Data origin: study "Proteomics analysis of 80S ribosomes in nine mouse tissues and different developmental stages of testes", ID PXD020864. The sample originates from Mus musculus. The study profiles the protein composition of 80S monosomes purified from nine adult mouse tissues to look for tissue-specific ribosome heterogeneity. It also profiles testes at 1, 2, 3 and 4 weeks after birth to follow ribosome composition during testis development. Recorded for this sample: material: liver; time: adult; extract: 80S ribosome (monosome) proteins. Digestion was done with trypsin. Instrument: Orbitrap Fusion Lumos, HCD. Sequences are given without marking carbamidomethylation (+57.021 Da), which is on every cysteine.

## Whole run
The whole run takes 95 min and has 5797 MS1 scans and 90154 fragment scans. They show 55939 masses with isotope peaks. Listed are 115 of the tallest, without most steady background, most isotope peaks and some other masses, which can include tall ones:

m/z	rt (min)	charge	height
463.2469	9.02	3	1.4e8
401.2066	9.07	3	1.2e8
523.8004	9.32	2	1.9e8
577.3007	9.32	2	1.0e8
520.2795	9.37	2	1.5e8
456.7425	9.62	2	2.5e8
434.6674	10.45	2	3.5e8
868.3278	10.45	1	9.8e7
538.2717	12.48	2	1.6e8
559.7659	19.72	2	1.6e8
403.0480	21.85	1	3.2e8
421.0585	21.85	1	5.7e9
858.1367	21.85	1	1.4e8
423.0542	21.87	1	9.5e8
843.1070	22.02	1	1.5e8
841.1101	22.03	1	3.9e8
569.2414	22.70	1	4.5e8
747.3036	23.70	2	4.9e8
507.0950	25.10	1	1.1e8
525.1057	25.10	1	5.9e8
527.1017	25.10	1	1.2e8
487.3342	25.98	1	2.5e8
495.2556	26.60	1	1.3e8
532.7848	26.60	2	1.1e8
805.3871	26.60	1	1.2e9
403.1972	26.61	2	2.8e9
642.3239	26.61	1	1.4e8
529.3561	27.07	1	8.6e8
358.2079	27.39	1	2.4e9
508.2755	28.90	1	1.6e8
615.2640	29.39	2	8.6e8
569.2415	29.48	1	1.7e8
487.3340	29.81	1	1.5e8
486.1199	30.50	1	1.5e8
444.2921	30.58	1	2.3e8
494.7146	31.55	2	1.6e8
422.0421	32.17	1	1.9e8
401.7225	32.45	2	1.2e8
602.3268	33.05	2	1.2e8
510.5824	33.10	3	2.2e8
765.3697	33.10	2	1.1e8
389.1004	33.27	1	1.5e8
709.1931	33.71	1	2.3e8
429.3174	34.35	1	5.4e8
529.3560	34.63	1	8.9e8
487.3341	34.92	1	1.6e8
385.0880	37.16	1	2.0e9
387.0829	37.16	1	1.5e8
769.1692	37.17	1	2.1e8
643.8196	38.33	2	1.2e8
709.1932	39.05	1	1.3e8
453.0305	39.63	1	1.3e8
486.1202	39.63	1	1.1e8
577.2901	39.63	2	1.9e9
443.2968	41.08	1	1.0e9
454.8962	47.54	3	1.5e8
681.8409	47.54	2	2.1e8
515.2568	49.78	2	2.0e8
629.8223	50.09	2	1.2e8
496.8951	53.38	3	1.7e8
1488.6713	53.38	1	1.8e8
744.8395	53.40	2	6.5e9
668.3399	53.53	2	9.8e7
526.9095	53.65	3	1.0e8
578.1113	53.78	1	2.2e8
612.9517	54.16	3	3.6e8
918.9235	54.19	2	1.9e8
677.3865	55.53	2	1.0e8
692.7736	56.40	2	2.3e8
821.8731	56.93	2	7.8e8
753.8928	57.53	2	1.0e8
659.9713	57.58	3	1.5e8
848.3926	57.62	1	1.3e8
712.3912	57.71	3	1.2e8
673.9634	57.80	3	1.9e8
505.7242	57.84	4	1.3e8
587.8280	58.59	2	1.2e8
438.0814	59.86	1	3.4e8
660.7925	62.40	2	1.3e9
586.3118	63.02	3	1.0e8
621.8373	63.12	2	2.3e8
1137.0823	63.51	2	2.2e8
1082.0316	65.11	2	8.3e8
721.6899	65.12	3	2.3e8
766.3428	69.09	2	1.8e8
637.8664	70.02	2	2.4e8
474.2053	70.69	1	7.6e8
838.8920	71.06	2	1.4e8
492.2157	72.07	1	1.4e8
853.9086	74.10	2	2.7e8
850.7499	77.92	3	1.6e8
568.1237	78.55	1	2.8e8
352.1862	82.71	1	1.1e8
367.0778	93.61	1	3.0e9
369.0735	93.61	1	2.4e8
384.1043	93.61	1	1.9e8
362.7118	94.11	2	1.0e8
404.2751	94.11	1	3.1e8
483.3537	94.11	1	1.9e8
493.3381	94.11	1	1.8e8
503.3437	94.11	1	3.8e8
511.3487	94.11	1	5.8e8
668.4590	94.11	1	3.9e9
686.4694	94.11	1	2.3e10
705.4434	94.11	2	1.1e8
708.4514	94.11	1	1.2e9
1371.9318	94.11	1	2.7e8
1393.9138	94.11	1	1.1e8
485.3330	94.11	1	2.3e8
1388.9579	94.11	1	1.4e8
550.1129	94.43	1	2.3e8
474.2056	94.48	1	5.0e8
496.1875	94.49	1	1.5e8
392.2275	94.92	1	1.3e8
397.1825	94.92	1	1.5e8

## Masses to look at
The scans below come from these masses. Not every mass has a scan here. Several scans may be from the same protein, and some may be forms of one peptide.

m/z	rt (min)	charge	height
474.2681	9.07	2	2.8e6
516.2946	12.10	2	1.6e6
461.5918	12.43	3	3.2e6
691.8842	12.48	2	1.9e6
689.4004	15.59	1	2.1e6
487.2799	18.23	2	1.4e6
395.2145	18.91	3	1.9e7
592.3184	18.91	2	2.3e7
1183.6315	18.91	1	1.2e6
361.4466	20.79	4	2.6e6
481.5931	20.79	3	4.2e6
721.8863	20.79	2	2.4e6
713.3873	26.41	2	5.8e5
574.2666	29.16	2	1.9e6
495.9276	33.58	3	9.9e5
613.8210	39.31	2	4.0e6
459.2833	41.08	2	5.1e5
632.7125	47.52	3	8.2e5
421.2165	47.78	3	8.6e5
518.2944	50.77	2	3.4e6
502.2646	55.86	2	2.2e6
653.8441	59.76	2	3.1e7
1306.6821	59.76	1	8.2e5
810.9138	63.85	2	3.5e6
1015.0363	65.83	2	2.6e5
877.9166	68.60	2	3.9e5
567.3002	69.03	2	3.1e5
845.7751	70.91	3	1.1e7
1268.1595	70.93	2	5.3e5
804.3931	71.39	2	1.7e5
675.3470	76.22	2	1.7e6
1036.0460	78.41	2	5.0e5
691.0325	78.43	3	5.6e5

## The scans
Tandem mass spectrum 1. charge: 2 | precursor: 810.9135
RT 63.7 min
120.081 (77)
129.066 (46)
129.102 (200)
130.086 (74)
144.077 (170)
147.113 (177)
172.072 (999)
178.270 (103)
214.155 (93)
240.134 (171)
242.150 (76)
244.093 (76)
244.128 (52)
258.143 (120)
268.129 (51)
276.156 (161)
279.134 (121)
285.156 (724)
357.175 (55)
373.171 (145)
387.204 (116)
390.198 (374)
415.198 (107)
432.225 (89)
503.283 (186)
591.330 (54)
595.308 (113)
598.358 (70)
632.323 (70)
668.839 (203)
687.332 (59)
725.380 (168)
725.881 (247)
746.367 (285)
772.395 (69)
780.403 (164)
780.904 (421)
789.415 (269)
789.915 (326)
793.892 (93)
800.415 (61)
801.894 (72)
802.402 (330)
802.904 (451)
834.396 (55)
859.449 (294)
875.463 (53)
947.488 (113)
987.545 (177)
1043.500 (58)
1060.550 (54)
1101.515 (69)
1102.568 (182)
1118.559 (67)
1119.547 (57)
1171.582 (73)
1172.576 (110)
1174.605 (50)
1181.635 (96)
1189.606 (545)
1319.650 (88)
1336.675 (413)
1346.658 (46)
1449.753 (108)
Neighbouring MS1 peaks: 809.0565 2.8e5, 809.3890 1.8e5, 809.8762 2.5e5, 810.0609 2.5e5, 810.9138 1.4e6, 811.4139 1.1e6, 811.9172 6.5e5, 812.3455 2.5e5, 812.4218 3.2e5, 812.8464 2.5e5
Interpreted peaks: 147.11 (y1 +K), 276.16 (y2 +E), 390.20 (y3 +N), 503.28 (y4 +I), 632.32 (y5 +E), 746.37 (y6 +N), 859.45 (y7 +L), 987.55 (y8 +K), 1102.57 (y9 +D), 1189.61 (y10 +S), 595.31 (y10++), 1336.68 (y11 +F), 668.84 (y11++), 1449.75 (y12 +L), 725.38 (y12++), 172.07 (b1 +[Carbamyl]-Q), 285.16 (b2 +L), 432.23 (b3 +F), 875.46 (b7), 129.10 (y1-H2O), 130.09 (y1-NH3), 258.14 (y2-H2O), 373.17 (y3-NH3), 1172.58 (y10-NH3), 1319.65 (y11-NH3), 268.13 (b2-NH3), 415.20 (b3-NH3), 1101.52 (b9-NH3), 144.08 (a1), 802.40 (p-NH3++), 244.09 (int NE), 244.13 (int DK), 357.18 (int LNE), 120.08 (F immonium), 725.88 (y12++ 13C), 802.90 (p-NH3++ 13C)
Interpretation: [Carbamyl]-QLFSDKLNEINEK, probability 80%

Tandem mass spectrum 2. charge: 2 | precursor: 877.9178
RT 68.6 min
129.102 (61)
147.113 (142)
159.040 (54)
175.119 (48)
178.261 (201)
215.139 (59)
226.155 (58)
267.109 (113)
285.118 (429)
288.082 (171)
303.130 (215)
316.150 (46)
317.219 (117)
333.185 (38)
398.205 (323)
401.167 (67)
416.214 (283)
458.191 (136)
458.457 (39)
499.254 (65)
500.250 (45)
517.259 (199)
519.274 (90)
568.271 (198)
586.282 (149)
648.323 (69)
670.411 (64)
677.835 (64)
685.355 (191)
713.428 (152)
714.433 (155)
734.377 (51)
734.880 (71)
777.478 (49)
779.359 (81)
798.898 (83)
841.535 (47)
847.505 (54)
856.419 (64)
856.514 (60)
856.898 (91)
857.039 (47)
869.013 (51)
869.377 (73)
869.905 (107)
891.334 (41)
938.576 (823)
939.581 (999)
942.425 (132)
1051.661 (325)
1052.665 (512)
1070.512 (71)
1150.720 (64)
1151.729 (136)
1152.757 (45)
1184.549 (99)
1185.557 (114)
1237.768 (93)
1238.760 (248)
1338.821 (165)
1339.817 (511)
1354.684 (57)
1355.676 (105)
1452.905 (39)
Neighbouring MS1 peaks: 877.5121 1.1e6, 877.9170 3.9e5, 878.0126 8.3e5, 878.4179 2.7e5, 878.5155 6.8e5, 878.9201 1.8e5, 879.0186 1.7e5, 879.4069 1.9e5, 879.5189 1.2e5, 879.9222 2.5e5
Interpreted peaks: 147.11 (y1 +K), 317.22 (y3 +GI), 519.27 (y5 +SD), 648.32 (y6 +E), 779.36 (y7 +M), 942.43 (y8 +Y), 1070.51 (y9 +K), 1184.55 (y10 +N), 1354.68 (y12 +GL), 677.84 (y12++), 734.38 (y13++ +L), 798.90 (y14++ +E), 159.04 (b1 +[Carbamyl]-D), 288.08 (b2 +E), 401.17 (b3 +L), 458.19 (b4 +G), 129.10 (y1-H2O), 398.21 (b7-H2O++), 734.88 (y13++ 13C), 1185.56 (y10 13C)
Interpretation: [Carbamyl]-DELGLNKYMESDGIK, probability 85%

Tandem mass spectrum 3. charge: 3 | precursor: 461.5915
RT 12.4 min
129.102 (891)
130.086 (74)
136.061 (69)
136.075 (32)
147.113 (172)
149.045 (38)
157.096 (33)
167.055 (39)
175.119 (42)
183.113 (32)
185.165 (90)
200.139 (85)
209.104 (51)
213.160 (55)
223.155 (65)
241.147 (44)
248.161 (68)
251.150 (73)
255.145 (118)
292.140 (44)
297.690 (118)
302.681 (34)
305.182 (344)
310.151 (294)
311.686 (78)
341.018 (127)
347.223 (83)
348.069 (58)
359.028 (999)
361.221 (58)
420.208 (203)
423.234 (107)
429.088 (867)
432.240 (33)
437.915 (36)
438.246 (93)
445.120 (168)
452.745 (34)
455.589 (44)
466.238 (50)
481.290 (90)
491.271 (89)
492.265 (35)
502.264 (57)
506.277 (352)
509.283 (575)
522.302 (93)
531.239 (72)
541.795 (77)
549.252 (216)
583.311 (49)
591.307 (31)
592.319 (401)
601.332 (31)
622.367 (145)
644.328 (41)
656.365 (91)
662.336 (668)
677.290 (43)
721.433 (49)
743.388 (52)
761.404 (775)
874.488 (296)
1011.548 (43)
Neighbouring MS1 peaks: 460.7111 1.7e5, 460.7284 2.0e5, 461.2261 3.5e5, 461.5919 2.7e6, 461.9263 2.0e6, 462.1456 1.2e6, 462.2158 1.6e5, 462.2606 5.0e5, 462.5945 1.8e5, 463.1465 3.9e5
Interpreted peaks: 147.11 (y1 +K), 248.16 (y2 +T), 305.18 (y3 +G), 420.21 (y4 +D), 549.25 (y5 +E), 662.34 (y6 +L), 761.40 (y7 +V), 874.49 (y8 +I), 1011.55 (y9 +H), 506.28 (y9++), 541.80 (y10++ +A), 592.32 (y11++ +T), 656.37 (y12++ +K), 437.92 (y12+++), 200.14 (b2 +AK), 509.28 (b5 +TAH), 255.15 (b5++), 622.37 (b6 +I), 311.69 (b6++), 721.43 (b7 +V), 361.22 (b7++), 129.10 (y1-H2O), 130.09 (y1-NH3), 531.24 (y5-H2O), 644.33 (y6-H2O), 743.39 (y7-H2O), 583.31 (y11-H2O++), 183.11 (b2-NH3), 491.27 (b5-H2O), 302.68 (b6-H2O++), 481.29 (a5), 455.59 (p-H2O+++), 185.17 (int IV-CO), 209.10 (int AH), 213.16 (int IV), 223.16 (int HI-CO), 251.15 (int HI), 292.14 (int TAH-H2O), 310.15 (int TAH), 423.23 (int TAHI), 438.25 (int KTAH)
Interpretation: AKTAHIVLEDGTK, probability 99%

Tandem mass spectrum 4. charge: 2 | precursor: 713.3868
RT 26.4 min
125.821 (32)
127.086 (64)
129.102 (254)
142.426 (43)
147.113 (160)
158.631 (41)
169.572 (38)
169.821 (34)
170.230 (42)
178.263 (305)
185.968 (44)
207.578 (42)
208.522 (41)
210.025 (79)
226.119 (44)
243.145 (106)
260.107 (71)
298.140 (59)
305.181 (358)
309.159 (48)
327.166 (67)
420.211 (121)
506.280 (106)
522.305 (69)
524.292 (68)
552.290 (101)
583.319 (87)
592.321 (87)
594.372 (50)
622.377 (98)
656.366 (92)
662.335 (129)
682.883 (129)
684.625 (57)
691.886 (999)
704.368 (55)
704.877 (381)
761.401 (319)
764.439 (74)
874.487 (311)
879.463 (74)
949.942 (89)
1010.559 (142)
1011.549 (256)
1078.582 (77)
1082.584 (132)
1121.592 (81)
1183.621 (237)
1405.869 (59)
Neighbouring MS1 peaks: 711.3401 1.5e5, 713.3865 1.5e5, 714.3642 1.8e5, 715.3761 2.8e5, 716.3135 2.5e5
Relative to scan 3, this peptide measures about 43.01 Da heavier. Recurring here: that scan's y4, y6, y7, y8, y9, y9++, y11++ and y12++. Shifted by that mass: scan 3's b2 to 243.15, b5 to 552.29, b7 to 764.44.
Interpreted peaks: 147.11 (y1 +K), 305.18 (y3 +GT), 420.21 (y4 +D), 662.34 (y6 +LE), 761.40 (y7 +V), 874.49 (y8 +I), 1011.55 (y9 +H), 506.28 (y9++), 1082.58 (y10 +A), 1183.62 (y11 +T), 592.32 (y11++), 656.37 (y12++ +K), 243.15 (b2 +[Carbamyl]-AK), 552.29 (b5 +TAH), 764.44 (b7 +IV), 1121.59 (b10 +LED), 129.10 (y1-H2O), 583.32 (y11-H2O++), 226.12 (b2-NH3), 327.17 (b3-NH3), 524.29 (a5), 704.88 (p-NH3++)
Interpretation: [Carbamyl]-AKTAHIVLEDGTK, probability 80%

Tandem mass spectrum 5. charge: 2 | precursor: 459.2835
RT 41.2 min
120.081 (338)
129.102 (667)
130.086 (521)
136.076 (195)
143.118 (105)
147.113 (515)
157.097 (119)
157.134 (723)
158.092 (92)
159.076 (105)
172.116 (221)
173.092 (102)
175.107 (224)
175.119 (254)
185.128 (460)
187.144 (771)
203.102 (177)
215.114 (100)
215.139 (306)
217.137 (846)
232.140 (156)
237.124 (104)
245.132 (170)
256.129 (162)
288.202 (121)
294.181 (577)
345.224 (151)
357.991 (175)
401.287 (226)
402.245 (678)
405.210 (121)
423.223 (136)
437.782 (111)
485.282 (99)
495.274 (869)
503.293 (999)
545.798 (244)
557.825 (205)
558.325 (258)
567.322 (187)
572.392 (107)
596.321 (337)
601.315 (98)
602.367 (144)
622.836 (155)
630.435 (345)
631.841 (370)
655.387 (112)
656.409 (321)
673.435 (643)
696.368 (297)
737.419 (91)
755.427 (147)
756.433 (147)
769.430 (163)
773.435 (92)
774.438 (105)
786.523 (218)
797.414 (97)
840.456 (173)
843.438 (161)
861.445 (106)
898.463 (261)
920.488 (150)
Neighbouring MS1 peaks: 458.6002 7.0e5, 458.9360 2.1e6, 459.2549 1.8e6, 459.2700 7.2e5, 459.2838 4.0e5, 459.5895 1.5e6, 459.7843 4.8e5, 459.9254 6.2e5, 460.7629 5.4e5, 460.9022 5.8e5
Interpreted peaks: 175.12 (y1 +R), 288.20 (y2 +I), 401.29 (y3 +I), 572.39 (y4 +K[Carbamyl]), 673.44 (y5 +T), 786.52 (y6 +L), 245.13 (b2 +ML), 158.09 (y1-NH3), 656.41 (y5-NH3), 217.14 (a2)
Interpretation: MLTK[Carbamyl]IIR, probability 90%

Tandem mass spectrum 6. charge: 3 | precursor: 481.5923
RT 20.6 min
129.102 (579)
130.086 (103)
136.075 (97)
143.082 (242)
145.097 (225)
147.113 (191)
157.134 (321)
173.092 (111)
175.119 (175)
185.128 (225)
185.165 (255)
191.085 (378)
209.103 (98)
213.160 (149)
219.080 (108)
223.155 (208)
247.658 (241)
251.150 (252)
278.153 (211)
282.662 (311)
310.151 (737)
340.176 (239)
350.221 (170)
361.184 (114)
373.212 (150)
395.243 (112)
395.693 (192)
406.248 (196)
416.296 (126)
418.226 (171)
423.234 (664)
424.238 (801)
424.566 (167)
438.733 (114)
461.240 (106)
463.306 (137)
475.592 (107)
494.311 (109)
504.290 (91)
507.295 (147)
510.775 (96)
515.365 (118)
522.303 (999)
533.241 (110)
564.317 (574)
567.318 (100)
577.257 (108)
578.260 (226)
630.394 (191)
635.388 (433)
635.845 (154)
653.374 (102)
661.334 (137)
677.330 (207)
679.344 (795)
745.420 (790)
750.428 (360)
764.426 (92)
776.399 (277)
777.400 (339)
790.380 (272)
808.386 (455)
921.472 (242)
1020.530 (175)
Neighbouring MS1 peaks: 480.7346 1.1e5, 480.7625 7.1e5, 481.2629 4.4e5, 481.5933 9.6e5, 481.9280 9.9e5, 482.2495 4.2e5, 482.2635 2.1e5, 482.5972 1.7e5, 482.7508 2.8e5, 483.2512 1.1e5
Interpreted peaks: 147.11 (y1 +K), 278.15 (y2 +M), 406.25 (y3 +K), 507.30 (y4 +T), 564.32 (y5 +G), 282.66 (y5++), 679.34 (y6 +D), 340.18 (y6++), 808.39 (y7 +E), 921.47 (y8 +L), 461.24 (y8++), 1020.53 (y9 +V), 510.78 (y9++), 567.32 (y10++ +I), 635.85 (y11++ +H), 173.09 (b2 +TA), 310.15 (b3 +H), 423.23 (b4 +I), 522.30 (b5 +V), 635.39 (b6 +L), 764.43 (b7 +E), 129.10 (y1-H2O), 130.09 (y1-NH3), 661.33 (y6-H2O), 790.38 (y7-H2O), 395.69 (y7-H2O++), 504.29 (b5-H2O), 145.10 (a2), 395.24 (a4), 494.31 (a5), 475.59 (p-H2O+++), 185.17 (int IV-CO), 209.10 (int AH), 213.16 (int IV), 223.16 (int HI-CO), 251.15 (int HI), 350.22 (int HIV)
Interpretation: TAHIVLEDGTKMK, probability 99%
Another precursor seems to contribute: SMDDVIKR, 2+, precursor 482.25. Ions: 175.12 (y1), 219.08 (b2), 416.30 (y3), 515.37 (y4), 630.39 (y5), 745.42 (y6)

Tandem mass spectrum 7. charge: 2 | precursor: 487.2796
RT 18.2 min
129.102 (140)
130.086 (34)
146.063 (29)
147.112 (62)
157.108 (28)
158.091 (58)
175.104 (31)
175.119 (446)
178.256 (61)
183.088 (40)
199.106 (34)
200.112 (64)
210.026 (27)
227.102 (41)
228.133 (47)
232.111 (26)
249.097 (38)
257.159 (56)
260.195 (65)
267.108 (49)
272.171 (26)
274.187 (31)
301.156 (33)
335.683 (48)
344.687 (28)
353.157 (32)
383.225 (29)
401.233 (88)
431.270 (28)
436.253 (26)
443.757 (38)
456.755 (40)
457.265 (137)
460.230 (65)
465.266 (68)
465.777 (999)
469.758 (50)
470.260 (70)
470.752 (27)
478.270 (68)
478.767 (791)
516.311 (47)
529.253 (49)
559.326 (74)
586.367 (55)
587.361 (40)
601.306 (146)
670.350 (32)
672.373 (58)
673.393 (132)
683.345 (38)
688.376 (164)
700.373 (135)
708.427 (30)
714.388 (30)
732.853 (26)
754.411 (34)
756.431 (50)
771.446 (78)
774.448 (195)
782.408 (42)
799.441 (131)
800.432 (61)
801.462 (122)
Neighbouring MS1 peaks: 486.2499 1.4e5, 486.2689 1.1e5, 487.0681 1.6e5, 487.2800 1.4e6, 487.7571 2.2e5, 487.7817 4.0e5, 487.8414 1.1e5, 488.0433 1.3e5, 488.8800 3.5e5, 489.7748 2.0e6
Interpreted peaks: 175.12 (y1 +R), 274.19 (y2 +V), 586.37 (y5 +VNV), 673.39 (y6 +S), 774.45 (y7 +T), 200.11 (b1 +[Carbamyl]-R), 601.31 (b5), 700.37 (b6 +V), 799.44 (b7 +V), 157.11 (y1-H2O), 158.09 (y1-NH3), 257.16 (y2-NH3), 756.43 (y7-H2O), 683.35 (b6-NH3), 782.41 (b7-NH3), 672.37 (a6), 771.45 (a7), 478.27 (p-H2O++), 478.77 (p-NH3++)
Interpretation: [Carbamyl]-RTSVNVVR, probability 80%

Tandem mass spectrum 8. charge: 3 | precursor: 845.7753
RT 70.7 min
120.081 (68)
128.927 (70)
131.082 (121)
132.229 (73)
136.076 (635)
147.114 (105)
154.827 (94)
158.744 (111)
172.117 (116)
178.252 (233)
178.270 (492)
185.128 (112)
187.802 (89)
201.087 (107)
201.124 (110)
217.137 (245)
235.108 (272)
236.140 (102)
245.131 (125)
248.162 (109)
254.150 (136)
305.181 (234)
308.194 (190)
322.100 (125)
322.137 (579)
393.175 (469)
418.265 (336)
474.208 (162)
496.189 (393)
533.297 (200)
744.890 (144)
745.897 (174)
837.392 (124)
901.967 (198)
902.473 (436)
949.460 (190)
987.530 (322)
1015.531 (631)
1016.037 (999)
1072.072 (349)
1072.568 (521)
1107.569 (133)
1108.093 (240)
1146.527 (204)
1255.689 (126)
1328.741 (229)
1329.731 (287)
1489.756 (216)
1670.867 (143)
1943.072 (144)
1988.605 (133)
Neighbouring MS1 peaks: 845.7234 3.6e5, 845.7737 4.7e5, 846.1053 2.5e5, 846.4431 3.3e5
Interpreted peaks: 147.11 (y1 +K), 248.16 (y2 +T), 305.18 (y3 +G), 418.27 (y4 +L), 533.30 (y5 +D), 1328.74 (y12), 744.89 (y13++ +C), 901.97 (y17++), 1015.53 (y20++ +GGL), 1072.07 (y21++ +L), 322.14 (b3 +SAY), 393.18 (b4 +A), 201.12 (y4-NH3++), 131.08 (a2), 136.08 (Y immonium), 1016.04 (y20++ 13C), 1072.57 (y21++ 13C)
Interpretation: SAYALGGLGSGICPNKETLIDLGTK, probability 90%

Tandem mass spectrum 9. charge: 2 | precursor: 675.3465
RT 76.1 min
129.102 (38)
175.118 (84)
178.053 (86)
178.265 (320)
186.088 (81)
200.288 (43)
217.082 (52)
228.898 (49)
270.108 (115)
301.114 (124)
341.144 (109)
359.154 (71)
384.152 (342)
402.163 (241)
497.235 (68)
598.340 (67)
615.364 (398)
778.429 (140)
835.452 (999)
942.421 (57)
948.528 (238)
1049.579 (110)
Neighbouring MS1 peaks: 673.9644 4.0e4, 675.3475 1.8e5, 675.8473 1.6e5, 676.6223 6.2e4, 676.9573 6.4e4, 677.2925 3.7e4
Interpreted peaks: 175.12 (y1 +R), 615.36 (y5), 778.43 (y6 +Y), 835.45 (y7 +G), 948.53 (y8 +I), 1049.58 (y9 +T), 186.09 (b2 +[Carbamyl]-AA), 301.11 (b3 +D), 402.16 (b4 +T), 598.34 (y5-NH3), 384.15 (b4-H2O), 497.24 (b5-H2O), 217.08 (int DT)
Interpretation: [Carbamyl]-AADTIGYPVMIR, probability 90%

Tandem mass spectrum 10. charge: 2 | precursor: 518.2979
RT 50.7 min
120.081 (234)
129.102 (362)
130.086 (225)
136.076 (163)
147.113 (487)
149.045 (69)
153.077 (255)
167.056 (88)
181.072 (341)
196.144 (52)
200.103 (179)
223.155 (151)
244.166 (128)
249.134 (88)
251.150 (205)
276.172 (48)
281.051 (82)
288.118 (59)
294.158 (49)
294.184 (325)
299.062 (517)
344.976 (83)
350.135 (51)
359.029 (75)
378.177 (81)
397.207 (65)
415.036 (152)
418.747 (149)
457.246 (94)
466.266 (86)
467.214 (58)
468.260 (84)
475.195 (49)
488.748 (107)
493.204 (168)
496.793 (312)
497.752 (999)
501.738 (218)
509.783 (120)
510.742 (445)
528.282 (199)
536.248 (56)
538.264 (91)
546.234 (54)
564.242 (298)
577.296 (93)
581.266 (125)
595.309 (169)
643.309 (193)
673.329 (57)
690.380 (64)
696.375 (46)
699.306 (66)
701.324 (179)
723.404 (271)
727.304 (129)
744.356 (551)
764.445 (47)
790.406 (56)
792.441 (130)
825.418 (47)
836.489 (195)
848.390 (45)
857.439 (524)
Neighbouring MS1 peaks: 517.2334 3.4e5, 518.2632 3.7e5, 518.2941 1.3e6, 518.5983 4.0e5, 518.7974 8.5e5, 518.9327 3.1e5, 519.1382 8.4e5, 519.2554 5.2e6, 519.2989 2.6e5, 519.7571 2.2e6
Interpreted peaks: 147.11 (y1 +K), 466.27 (y4 +YGV), 595.31 (y5 +E), 723.40 (y6 +K), 836.49 (y7 +L), 418.75 (y7++), 200.10 (b2 +[Carbamyl]-GV), 790.41 (b7), 129.10 (y1-H2O), 130.09 (y1-NH3), 577.30 (y5-H2O), 509.78 (p-NH3++), 136.08 (Y immonium)
Interpretation: [Carbamyl]-GVLKEYGVK, probability 80%

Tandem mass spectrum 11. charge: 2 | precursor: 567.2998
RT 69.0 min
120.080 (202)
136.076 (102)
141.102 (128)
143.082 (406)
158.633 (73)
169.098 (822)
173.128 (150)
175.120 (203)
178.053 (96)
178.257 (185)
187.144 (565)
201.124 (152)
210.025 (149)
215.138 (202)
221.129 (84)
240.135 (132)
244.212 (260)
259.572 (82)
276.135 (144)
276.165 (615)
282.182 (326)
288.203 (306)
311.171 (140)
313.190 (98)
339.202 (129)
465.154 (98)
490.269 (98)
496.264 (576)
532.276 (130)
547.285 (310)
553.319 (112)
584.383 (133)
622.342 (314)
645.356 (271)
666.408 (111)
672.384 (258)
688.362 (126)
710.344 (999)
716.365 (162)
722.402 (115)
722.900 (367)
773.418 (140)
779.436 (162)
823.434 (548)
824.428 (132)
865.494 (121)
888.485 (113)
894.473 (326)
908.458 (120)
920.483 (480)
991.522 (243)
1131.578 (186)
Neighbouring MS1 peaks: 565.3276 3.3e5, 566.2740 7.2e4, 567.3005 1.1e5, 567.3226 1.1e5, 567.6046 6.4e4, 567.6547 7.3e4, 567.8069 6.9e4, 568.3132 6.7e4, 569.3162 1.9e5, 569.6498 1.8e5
Interpreted peaks: 175.12 (y1 +R), 276.17 (y2 +T), 490.27 (y4 +VD), 547.29 (y5 +G), 710.34 (y6 +Y), 823.43 (y7 +I), 894.47 (y8 +A), 991.52 (y9 +P), 496.26 (y9++), 143.08 (b1 +[Carbamyl]-V), 240.14 (b2 +P), 311.17 (b3 +A), 282.18 (int PAI), 136.08 (Y immonium)
Interpretation: [Carbamyl]-VPAIYGVDTR, probability 90%

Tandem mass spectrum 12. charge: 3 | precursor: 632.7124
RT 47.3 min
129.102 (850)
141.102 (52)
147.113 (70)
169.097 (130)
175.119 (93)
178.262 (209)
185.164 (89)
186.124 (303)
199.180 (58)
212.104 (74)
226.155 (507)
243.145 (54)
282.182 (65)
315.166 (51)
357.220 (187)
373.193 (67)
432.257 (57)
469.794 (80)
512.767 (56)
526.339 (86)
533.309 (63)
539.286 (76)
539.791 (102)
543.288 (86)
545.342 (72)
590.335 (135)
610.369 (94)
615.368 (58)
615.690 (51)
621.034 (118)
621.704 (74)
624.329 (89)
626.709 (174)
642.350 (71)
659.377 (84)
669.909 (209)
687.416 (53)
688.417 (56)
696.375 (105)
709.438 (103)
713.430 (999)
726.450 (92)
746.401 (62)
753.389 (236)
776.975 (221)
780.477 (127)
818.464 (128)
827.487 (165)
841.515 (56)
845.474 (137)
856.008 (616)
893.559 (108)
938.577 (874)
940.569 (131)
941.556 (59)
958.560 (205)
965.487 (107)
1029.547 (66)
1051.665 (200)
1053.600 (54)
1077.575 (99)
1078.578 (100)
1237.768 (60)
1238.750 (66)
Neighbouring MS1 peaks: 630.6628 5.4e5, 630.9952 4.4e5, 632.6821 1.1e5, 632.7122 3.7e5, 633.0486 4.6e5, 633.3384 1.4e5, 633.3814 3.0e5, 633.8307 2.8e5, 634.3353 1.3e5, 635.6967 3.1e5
Interpreted peaks: 175.12 (y1 +R), 432.26 (y4 +VAS), 545.34 (y5 +L), 713.43 (y7 +PA), 357.22 (y7++), 841.52 (y8 +K), 938.58 (y9 +P), 469.79 (y9++), 1051.67 (y10 +L), 526.34 (y10++), 1237.77 (y12 +SV), 669.91 (y13++ +T), 726.45 (y14++ +I), 776.98 (y15++ +T), 827.49 (y16++ +T), 856.01 (y17++ +G), 186.12 (b2 +GK), 243.15 (b3 +G), 659.38 (b7), 746.40 (b8 +S), 845.47 (b9 +V), 958.56 (b10 +L), 169.10 (b2-NH3), 642.35 (b7-NH3), 626.71 (p-H2O+++), 226.16 (int PK), 282.18 (int PAL)
Interpretation: GKGTTITSVLPKPALVASR, probability 99%
Another precursor seems to contribute: FKGQILMPNIGYGSNKK, 3+, precursor 632.35. Ions: 147.11 (y1), 687.42 (b6), 753.39 (y7), 818.46 (b7), 1077.58 (y10)

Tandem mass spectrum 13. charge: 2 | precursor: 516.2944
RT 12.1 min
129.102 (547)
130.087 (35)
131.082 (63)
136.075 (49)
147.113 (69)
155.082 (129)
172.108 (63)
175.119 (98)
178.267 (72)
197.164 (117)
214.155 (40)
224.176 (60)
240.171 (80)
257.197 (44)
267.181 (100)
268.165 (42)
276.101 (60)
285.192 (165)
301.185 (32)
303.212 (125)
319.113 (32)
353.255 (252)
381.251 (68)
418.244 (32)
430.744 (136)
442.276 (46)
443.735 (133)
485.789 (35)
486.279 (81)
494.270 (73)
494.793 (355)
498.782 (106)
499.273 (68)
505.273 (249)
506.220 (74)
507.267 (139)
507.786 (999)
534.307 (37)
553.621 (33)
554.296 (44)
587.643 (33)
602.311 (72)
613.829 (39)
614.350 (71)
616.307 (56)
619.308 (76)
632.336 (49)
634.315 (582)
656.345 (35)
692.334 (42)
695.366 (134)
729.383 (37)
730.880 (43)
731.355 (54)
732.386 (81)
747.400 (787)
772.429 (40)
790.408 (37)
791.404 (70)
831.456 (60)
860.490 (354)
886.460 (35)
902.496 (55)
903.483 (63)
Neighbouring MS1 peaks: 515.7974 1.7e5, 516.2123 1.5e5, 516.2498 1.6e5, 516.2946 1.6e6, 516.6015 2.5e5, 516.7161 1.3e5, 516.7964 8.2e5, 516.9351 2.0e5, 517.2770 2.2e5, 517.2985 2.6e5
Interpreted peaks: 147.11 (y1 +K), 303.21 (y2 +R), 418.24 (y3 +D), 505.27 (y4 +S), 634.32 (y5 +E), 747.40 (y6 +L), 860.49 (y7 +I), 430.74 (y7++), 172.11 (b1 +[Carbamyl]-K), 285.19 (b2 +I), 614.35 (b5 +LES), 729.38 (b6 +D), 129.10 (y1-H2O), 130.09 (y1-NH3), 616.31 (y5-H2O), 267.18 (b2-H2O), 268.17 (b2-NH3), 381.25 (b3-NH3), 257.20 (a2), 507.79 (p-NH3++)
Interpretation: [Carbamyl]-KILESDRK, probability 90%

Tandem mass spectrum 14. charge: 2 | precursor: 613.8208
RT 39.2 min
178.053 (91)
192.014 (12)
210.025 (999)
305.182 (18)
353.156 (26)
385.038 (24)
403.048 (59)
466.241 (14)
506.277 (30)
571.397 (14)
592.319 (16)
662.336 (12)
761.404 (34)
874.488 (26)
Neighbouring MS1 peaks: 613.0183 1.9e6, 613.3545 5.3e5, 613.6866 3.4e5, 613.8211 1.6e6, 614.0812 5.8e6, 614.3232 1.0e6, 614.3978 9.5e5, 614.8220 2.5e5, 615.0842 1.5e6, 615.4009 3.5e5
Interpreted peaks: 305.18 (y3 +GTK), 662.34 (y6 +LED), 761.40 (y7 +V), 874.49 (y8 +I), 506.28 (y9++ +H), 353.16 (b3 +[Carbamyl]-TAH), 466.24 (b4 +I)
Interpretation: [Carbamyl]-TAHIVLEDGTK, probability 35%

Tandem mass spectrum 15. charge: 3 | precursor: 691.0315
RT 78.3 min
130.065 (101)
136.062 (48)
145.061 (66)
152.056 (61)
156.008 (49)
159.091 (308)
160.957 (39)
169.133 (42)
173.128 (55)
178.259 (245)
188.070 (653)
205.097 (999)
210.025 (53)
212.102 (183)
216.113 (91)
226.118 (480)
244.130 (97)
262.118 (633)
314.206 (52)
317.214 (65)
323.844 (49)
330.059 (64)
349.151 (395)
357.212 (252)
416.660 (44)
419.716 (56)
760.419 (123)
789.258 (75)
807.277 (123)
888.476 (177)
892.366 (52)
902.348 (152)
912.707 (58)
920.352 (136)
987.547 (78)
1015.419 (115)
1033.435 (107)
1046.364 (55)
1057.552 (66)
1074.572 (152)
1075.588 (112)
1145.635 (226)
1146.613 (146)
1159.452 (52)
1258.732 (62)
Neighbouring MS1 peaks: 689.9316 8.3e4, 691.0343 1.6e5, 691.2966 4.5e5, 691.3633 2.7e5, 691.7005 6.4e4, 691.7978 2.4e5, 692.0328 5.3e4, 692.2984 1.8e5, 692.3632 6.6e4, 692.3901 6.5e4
Interpreted peaks: 317.21 (y3 +GLK), 760.42 (y7), 888.48 (y8 +Q), 987.55 (y9 +V), 1074.57 (y10 +S), 1145.64 (y11 +A), 145.06 (b1 +[Carbamyl]-T), 244.13 (b2 +V), 357.21 (b3 +L), 1057.55 (y10-NH3), 226.12 (b2-H2O)
Interpretation: [Carbamyl]-TVLMNPNIASVQTNEVGLK, probability 90%

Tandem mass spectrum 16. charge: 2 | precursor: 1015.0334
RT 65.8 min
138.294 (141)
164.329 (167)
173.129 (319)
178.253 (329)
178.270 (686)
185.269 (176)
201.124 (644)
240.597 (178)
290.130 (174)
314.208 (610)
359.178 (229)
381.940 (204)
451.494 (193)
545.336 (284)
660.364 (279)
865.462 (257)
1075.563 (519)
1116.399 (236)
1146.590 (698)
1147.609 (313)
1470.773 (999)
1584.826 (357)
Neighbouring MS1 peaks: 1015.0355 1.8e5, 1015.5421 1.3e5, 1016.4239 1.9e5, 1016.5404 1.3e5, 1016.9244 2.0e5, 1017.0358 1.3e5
Interpreted peaks: 545.34 (y5), 660.36 (y6 +N[Deamidated]), 1075.56 (y10), 1146.59 (y11 +A), 1470.77 (y14 +PNI), 1584.83 (y15 +N), 201.12 (b2 +TV), 314.21 (b3 +L), 865.46 (b8-H2O), 173.13 (a2), 359.18 (int LMN)
Interpretation: TVLMNPNIASVQTN[Deamidated]EVGLK, probability 85%

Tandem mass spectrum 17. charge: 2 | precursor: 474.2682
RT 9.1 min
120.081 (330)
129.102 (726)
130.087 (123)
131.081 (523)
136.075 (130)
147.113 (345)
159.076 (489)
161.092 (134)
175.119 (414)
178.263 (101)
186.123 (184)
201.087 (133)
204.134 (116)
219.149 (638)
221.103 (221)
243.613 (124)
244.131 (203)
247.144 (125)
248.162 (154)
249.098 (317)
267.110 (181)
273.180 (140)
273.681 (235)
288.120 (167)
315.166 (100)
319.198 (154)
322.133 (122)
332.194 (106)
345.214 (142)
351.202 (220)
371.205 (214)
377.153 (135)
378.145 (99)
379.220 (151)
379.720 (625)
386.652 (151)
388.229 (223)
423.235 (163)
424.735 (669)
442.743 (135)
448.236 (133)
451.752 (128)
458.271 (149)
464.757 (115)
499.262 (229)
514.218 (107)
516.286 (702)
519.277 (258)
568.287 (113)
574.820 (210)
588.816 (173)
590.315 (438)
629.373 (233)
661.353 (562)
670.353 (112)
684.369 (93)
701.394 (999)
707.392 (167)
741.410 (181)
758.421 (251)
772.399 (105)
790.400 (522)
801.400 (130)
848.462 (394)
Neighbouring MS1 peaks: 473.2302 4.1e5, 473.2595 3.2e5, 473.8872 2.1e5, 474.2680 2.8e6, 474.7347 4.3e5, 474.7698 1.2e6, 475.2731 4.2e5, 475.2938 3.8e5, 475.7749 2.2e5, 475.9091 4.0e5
Interpreted peaks: 147.11 (y1 +K), 248.16 (y2 +T), 345.21 (y3 +P), 701.39 (y7), 351.20 (y7++), 848.46 (y8 +F), 424.74 (y8++), 247.14 (b2 +VF), 129.10 (y1-H2O), 130.09 (y1-NH3), 684.37 (y7-NH3), 219.15 (a2), 120.08 (F immonium)
Interpretation: VFGKGNPTK, probability 99%
Another precursor seems to contribute: LHVKEHQHEEIQNVR, 4+, precursor 474.75. Ions: 175.12 (y1), 388.23 (y3), 516.29 (y4), 629.37 (y5), 758.42 (y6)

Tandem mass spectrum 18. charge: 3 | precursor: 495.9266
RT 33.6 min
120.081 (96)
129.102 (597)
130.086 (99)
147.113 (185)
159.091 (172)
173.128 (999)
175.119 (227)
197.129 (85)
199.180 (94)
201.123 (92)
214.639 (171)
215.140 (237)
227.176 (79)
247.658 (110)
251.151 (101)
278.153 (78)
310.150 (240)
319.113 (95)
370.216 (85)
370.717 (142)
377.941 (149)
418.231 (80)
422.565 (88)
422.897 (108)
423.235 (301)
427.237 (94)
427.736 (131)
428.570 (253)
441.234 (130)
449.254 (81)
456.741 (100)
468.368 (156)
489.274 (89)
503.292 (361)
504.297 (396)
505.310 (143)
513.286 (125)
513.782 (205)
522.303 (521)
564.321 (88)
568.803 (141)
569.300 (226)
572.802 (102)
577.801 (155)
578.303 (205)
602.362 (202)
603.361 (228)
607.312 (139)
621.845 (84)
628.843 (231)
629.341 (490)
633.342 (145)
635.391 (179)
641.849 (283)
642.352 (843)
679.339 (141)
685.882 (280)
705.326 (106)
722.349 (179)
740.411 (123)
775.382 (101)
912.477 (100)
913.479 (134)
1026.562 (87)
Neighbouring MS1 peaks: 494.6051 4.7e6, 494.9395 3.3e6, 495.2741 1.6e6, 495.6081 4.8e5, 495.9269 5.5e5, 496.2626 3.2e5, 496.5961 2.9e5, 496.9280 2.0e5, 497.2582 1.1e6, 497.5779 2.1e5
Compared with scan 6, this peptide measures about 43.00 Da heavier. Recurring here: scan 6's b3, b4, b5, b6, y1 and y2. Moved by the same mass: scan 6's y3 to 449.25, y6 to 722.35.
Interpreted peaks: 147.11 (y1 +K), 278.15 (y2 +M), 449.25 (y3 +K[Carbamyl]), 722.35 (y6 +DGT), 310.15 (b3 +TAH), 423.24 (b4 +I), 522.30 (b5 +V), 635.39 (b6 +L), 129.10 (y1-H2O), 130.09 (y1-NH3), 705.33 (y6-NH3), 504.30 (b5-H2O)
Interpretation: TAHIVLEDGTK[Carbamyl]MK, probability 90%

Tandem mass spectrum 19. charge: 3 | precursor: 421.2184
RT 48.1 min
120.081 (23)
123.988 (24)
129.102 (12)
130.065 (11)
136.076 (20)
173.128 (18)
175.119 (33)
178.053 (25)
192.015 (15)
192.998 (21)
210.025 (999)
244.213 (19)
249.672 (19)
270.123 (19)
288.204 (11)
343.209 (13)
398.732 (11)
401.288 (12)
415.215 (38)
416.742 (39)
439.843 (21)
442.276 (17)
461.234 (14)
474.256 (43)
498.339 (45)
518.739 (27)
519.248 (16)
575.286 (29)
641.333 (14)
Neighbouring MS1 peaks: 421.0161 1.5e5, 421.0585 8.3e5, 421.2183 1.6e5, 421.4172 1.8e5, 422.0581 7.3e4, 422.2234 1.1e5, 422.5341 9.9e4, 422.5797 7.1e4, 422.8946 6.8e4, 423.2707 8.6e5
Interpreted peaks: 175.12 (y1 +R), 288.20 (y2 +I), 442.28 (y4 +PG), 343.21 (y6++ +SR), 416.74 (y7++ +F), 474.26 (y8++ +D), 415.22 (p-H2O+++), 120.08 (F immonium)
Interpretation: QWDFSRPGIR, probability 90%

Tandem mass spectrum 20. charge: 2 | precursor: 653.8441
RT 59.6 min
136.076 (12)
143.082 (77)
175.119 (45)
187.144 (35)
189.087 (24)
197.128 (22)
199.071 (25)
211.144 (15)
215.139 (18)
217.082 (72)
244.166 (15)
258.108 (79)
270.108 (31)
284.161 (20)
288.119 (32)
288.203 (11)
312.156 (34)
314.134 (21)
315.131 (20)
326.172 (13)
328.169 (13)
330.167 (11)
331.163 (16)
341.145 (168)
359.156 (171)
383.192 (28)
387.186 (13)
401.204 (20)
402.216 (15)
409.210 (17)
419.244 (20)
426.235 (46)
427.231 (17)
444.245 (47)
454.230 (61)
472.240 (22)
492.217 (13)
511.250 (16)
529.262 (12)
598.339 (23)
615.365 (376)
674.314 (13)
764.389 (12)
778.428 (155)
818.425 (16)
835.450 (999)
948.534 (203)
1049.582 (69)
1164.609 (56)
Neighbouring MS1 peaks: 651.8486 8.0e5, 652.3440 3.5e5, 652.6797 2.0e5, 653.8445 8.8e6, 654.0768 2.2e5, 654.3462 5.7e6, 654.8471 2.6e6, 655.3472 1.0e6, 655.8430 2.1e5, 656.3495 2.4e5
Relative to scan 9, this peptide measures about 43.00 Da lighter. Shared peaks include that scan's y1, y5, y6, y7, y8 and y9. Shifted by that mass: scan 9's b2 to 143.08, b3 to 258.11, b4 to 359.16.
Interpreted peaks: 175.12 (y1 +R), 288.20 (y2 +I), 419.24 (y3 +M), 615.37 (y5 +PV), 778.43 (y6 +Y), 835.45 (y7 +G), 948.53 (y8 +I), 1049.58 (y9 +T), 1164.61 (y10 +D), 143.08 (b2 +AA), 258.11 (b3 +D), 359.16 (b4 +T), 472.24 (b5 +I), 529.26 (b6 +G), 402.22 (y3-NH3), 598.34 (y5-NH3), 818.43 (y7-NH3), 341.15 (b4-H2O), 454.23 (b5-H2O), 511.25 (b6-H2O), 674.31 (b7-H2O), 331.16 (a4), 444.25 (a5), 187.14 (int TI-CO), 189.09 (int DT-CO), 197.13 (int PV), 199.07 (int DT-H2O), 215.14 (int TI), 217.08 (int DT), 270.11 (int ADT-H2O), 288.12 (int ADT), 312.16 (int DTI-H2O), 328.17 (int PVM), 330.17 (int DTI), 387.19 (int DTIG), 401.20 (int ADTI), 136.08 (Y immonium)
Interpretation: AADTIGYPVMIR, probability 99%

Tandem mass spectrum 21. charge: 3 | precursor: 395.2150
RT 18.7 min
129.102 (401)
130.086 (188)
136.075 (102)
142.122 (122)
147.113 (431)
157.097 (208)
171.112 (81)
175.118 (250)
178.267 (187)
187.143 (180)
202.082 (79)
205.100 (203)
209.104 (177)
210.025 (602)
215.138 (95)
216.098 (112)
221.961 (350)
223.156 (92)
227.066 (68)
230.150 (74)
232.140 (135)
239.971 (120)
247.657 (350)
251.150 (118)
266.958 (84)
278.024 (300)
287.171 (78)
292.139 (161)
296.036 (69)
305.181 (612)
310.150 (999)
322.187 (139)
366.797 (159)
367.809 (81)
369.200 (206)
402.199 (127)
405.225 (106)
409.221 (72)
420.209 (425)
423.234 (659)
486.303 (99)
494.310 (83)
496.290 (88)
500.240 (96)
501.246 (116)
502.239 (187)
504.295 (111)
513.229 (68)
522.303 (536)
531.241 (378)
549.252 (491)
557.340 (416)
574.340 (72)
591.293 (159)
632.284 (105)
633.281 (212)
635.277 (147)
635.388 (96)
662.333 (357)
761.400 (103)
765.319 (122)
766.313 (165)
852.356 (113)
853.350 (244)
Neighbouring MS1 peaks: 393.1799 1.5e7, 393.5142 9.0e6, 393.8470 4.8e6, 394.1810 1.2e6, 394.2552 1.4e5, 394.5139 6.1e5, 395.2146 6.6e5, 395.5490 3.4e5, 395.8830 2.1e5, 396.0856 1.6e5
Relative to scan 3, this peptide measures about 199.13 Da lighter. Recurring here: scan 3's y1, y3, y4, y5, y6 and y7. Moved by the same mass: scan 3's b5 to 310.15 (b3 here), b6 to 423.23 (b4 here), b7 to 522.30 (b5 here).
Interpreted peaks: 147.11 (y1 +K), 305.18 (y3 +GT), 420.21 (y4 +D), 549.25 (y5 +E), 662.33 (y6 +L), 761.40 (y7 +V), 310.15 (b3 +TAH), 423.23 (b4 +I), 522.30 (b5 +V), 635.39 (b6 +L), 129.10 (y1-H2O), 130.09 (y1-NH3), 230.15 (y2-H2O), 287.17 (y3-H2O), 402.20 (y4-H2O), 531.24 (y5-H2O), 292.14 (b3-H2O), 405.23 (b4-H2O), 504.30 (b5-H2O), 494.31 (a5), 209.10 (int AH), 223.16 (int HI-CO), 251.15 (int HI), 322.19 (int AHI)
Interpretation: TAHIVLEDGTK, probability 99%

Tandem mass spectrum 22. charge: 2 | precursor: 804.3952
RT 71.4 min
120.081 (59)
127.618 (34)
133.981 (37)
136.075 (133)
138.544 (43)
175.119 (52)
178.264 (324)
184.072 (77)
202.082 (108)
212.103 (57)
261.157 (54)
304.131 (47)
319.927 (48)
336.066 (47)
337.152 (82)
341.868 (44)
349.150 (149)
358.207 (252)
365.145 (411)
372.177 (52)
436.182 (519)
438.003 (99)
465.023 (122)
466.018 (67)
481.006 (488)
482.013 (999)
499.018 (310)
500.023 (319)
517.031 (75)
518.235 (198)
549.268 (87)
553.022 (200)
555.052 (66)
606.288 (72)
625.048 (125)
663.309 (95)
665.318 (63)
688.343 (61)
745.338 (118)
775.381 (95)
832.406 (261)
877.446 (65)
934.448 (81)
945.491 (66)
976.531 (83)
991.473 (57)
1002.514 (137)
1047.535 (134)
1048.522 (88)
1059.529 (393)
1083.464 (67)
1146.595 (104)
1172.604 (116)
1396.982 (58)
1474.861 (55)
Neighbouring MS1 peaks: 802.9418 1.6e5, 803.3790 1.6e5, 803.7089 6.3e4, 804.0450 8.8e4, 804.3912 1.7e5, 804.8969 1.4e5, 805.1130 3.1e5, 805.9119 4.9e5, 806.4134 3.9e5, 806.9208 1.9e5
Interpreted peaks: 261.16 (y2 +NK), 358.21 (y3 +P), 518.24 (y4 +C), 688.34 (y6 +GI), 775.38 (y7 +S), 832.41 (y8 +G), 945.49 (y9 +L), 1002.51 (y10 +G), 1059.53 (y11 +G), 1172.60 (y12 +L), 202.08 (b2 +[Carbamyl]-SA), 365.15 (b3 +Y), 436.18 (b4 +A), 549.27 (b5 +L), 606.29 (b6 +G), 663.31 (b7 +G), 184.07 (b2-H2O), 337.15 (a3), 136.08 (Y immonium)
Interpretation: [Carbamyl]-SAYALGGLGSGICPNK, probability 90%

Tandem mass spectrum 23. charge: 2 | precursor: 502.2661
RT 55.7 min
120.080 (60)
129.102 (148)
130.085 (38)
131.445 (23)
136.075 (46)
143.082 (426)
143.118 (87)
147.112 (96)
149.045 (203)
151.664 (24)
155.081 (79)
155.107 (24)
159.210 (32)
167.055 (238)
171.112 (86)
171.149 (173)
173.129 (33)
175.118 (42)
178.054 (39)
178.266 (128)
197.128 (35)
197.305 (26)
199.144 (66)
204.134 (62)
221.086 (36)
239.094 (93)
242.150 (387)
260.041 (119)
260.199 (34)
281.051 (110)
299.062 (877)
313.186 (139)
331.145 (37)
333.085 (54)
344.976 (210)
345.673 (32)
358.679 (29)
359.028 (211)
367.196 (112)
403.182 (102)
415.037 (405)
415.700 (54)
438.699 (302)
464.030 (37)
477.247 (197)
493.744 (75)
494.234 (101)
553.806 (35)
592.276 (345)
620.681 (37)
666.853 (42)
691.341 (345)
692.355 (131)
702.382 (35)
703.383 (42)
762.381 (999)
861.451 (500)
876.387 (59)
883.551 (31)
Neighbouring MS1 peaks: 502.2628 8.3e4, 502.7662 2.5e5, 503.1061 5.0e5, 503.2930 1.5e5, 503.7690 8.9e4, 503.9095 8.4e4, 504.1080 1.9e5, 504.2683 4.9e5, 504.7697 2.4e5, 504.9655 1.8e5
Interpreted peaks: 147.11 (y1 +K), 260.20 (y2 +I), 477.25 (y4 +CG), 592.28 (y5 +D), 691.34 (y6 +V), 762.38 (y7 +A), 861.45 (y8 +V), 143.08 (b1 +[Carbamyl]-V), 242.15 (b2 +V), 313.19 (b3 +A), 129.10 (y1-H2O), 130.09 (y1-NH3), 143.12 (int VA-CO), 171.11 (int VA), 331.15 (int CGI), 333.09 (int DCG)
Interpretation: [Carbamyl]-VVAVDCGIK, probability 85%

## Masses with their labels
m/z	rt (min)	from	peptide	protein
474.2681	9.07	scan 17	VFGKGNPTK	Cps1
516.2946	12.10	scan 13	[Carbamyl]-KILESDRK	Cps1
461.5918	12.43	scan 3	AKTAHIVLEDGTK	Cps1
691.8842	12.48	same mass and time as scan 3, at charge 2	AKTAHIVLEDGTK	Cps1
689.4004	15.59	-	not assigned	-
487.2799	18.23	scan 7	[Carbamyl]-RTSVNVVR (uncertain)	Cps1, if the peptide is right
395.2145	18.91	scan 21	TAHIVLEDGTK	Cps1
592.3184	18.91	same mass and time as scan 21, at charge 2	TAHIVLEDGTK	Cps1
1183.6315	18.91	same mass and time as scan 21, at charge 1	TAHIVLEDGTK	Cps1
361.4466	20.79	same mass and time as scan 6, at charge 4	TAHIVLEDGTKMK	Cps1
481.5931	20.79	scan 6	TAHIVLEDGTKMK	Cps1
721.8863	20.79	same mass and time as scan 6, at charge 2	TAHIVLEDGTKMK	Cps1
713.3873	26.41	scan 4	[Carbamyl]-AKTAHIVLEDGTK (uncertain)	Cps1, if the peptide is right
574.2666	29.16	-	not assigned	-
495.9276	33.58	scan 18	TAHIVLEDGTK[Carbamyl]MK	Cps1
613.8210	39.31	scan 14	[Carbamyl]-TAHIVLEDGTK (only a guess)	Cps1, if the peptide is right
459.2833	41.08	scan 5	MLTK[Carbamyl]IIR	Cps1
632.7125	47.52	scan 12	GKGTTITSVLPKPALVASR	Cps1
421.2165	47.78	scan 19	QWDFSRPGIR	Cps1
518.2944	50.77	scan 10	[Carbamyl]-GVLKEYGVK (uncertain)	Cps1, if the peptide is right
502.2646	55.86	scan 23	[Carbamyl]-VVAVDCGIK	Cps1
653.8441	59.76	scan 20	AADTIGYPVMIR	Cps1
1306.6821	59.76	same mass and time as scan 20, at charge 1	AADTIGYPVMIR	Cps1
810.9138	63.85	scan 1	[Carbamyl]-QLFSDKLNEINEK (uncertain)	Cps1, if the peptide is right
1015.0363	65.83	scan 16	TVLMNPNIASVQTN[Deamidated]EVGLK	Cps1
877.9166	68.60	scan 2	[Carbamyl]-DELGLNKYMESDGIK	Cps1
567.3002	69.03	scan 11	[Carbamyl]-VPAIYGVDTR	Cps1
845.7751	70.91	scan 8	SAYALGGLGSGICPNKETLIDLGTK	Cps1
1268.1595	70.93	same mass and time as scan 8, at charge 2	SAYALGGLGSGICPNKETLIDLGTK	Cps1
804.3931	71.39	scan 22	[Carbamyl]-SAYALGGLGSGICPNK	Cps1
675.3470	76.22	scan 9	[Carbamyl]-AADTIGYPVMIR	Cps1
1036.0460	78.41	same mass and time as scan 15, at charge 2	[Carbamyl]-TVLMNPNIASVQTNEVGLK	Cps1
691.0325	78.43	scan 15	[Carbamyl]-TVLMNPNIASVQTNEVGLK	Cps1

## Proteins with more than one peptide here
- Scans 2, 3, 5, 6, 8, 9, 11, 12, 13, 15, 16, 17, 18, 19, 20, 21, 22 and 23: 15 peptides of Carbamoyl-phosphate synthase [ammonia], mitochondrial (Cps1, Q8C196). These scans cover residues 28-37, 43-57, 113-127, 158-174, 211-228, 280-287, 401-419, 459-477 and 576-612 of its 1500 residues. Scans 1, 4, 7, 10 and 14 may belong here too.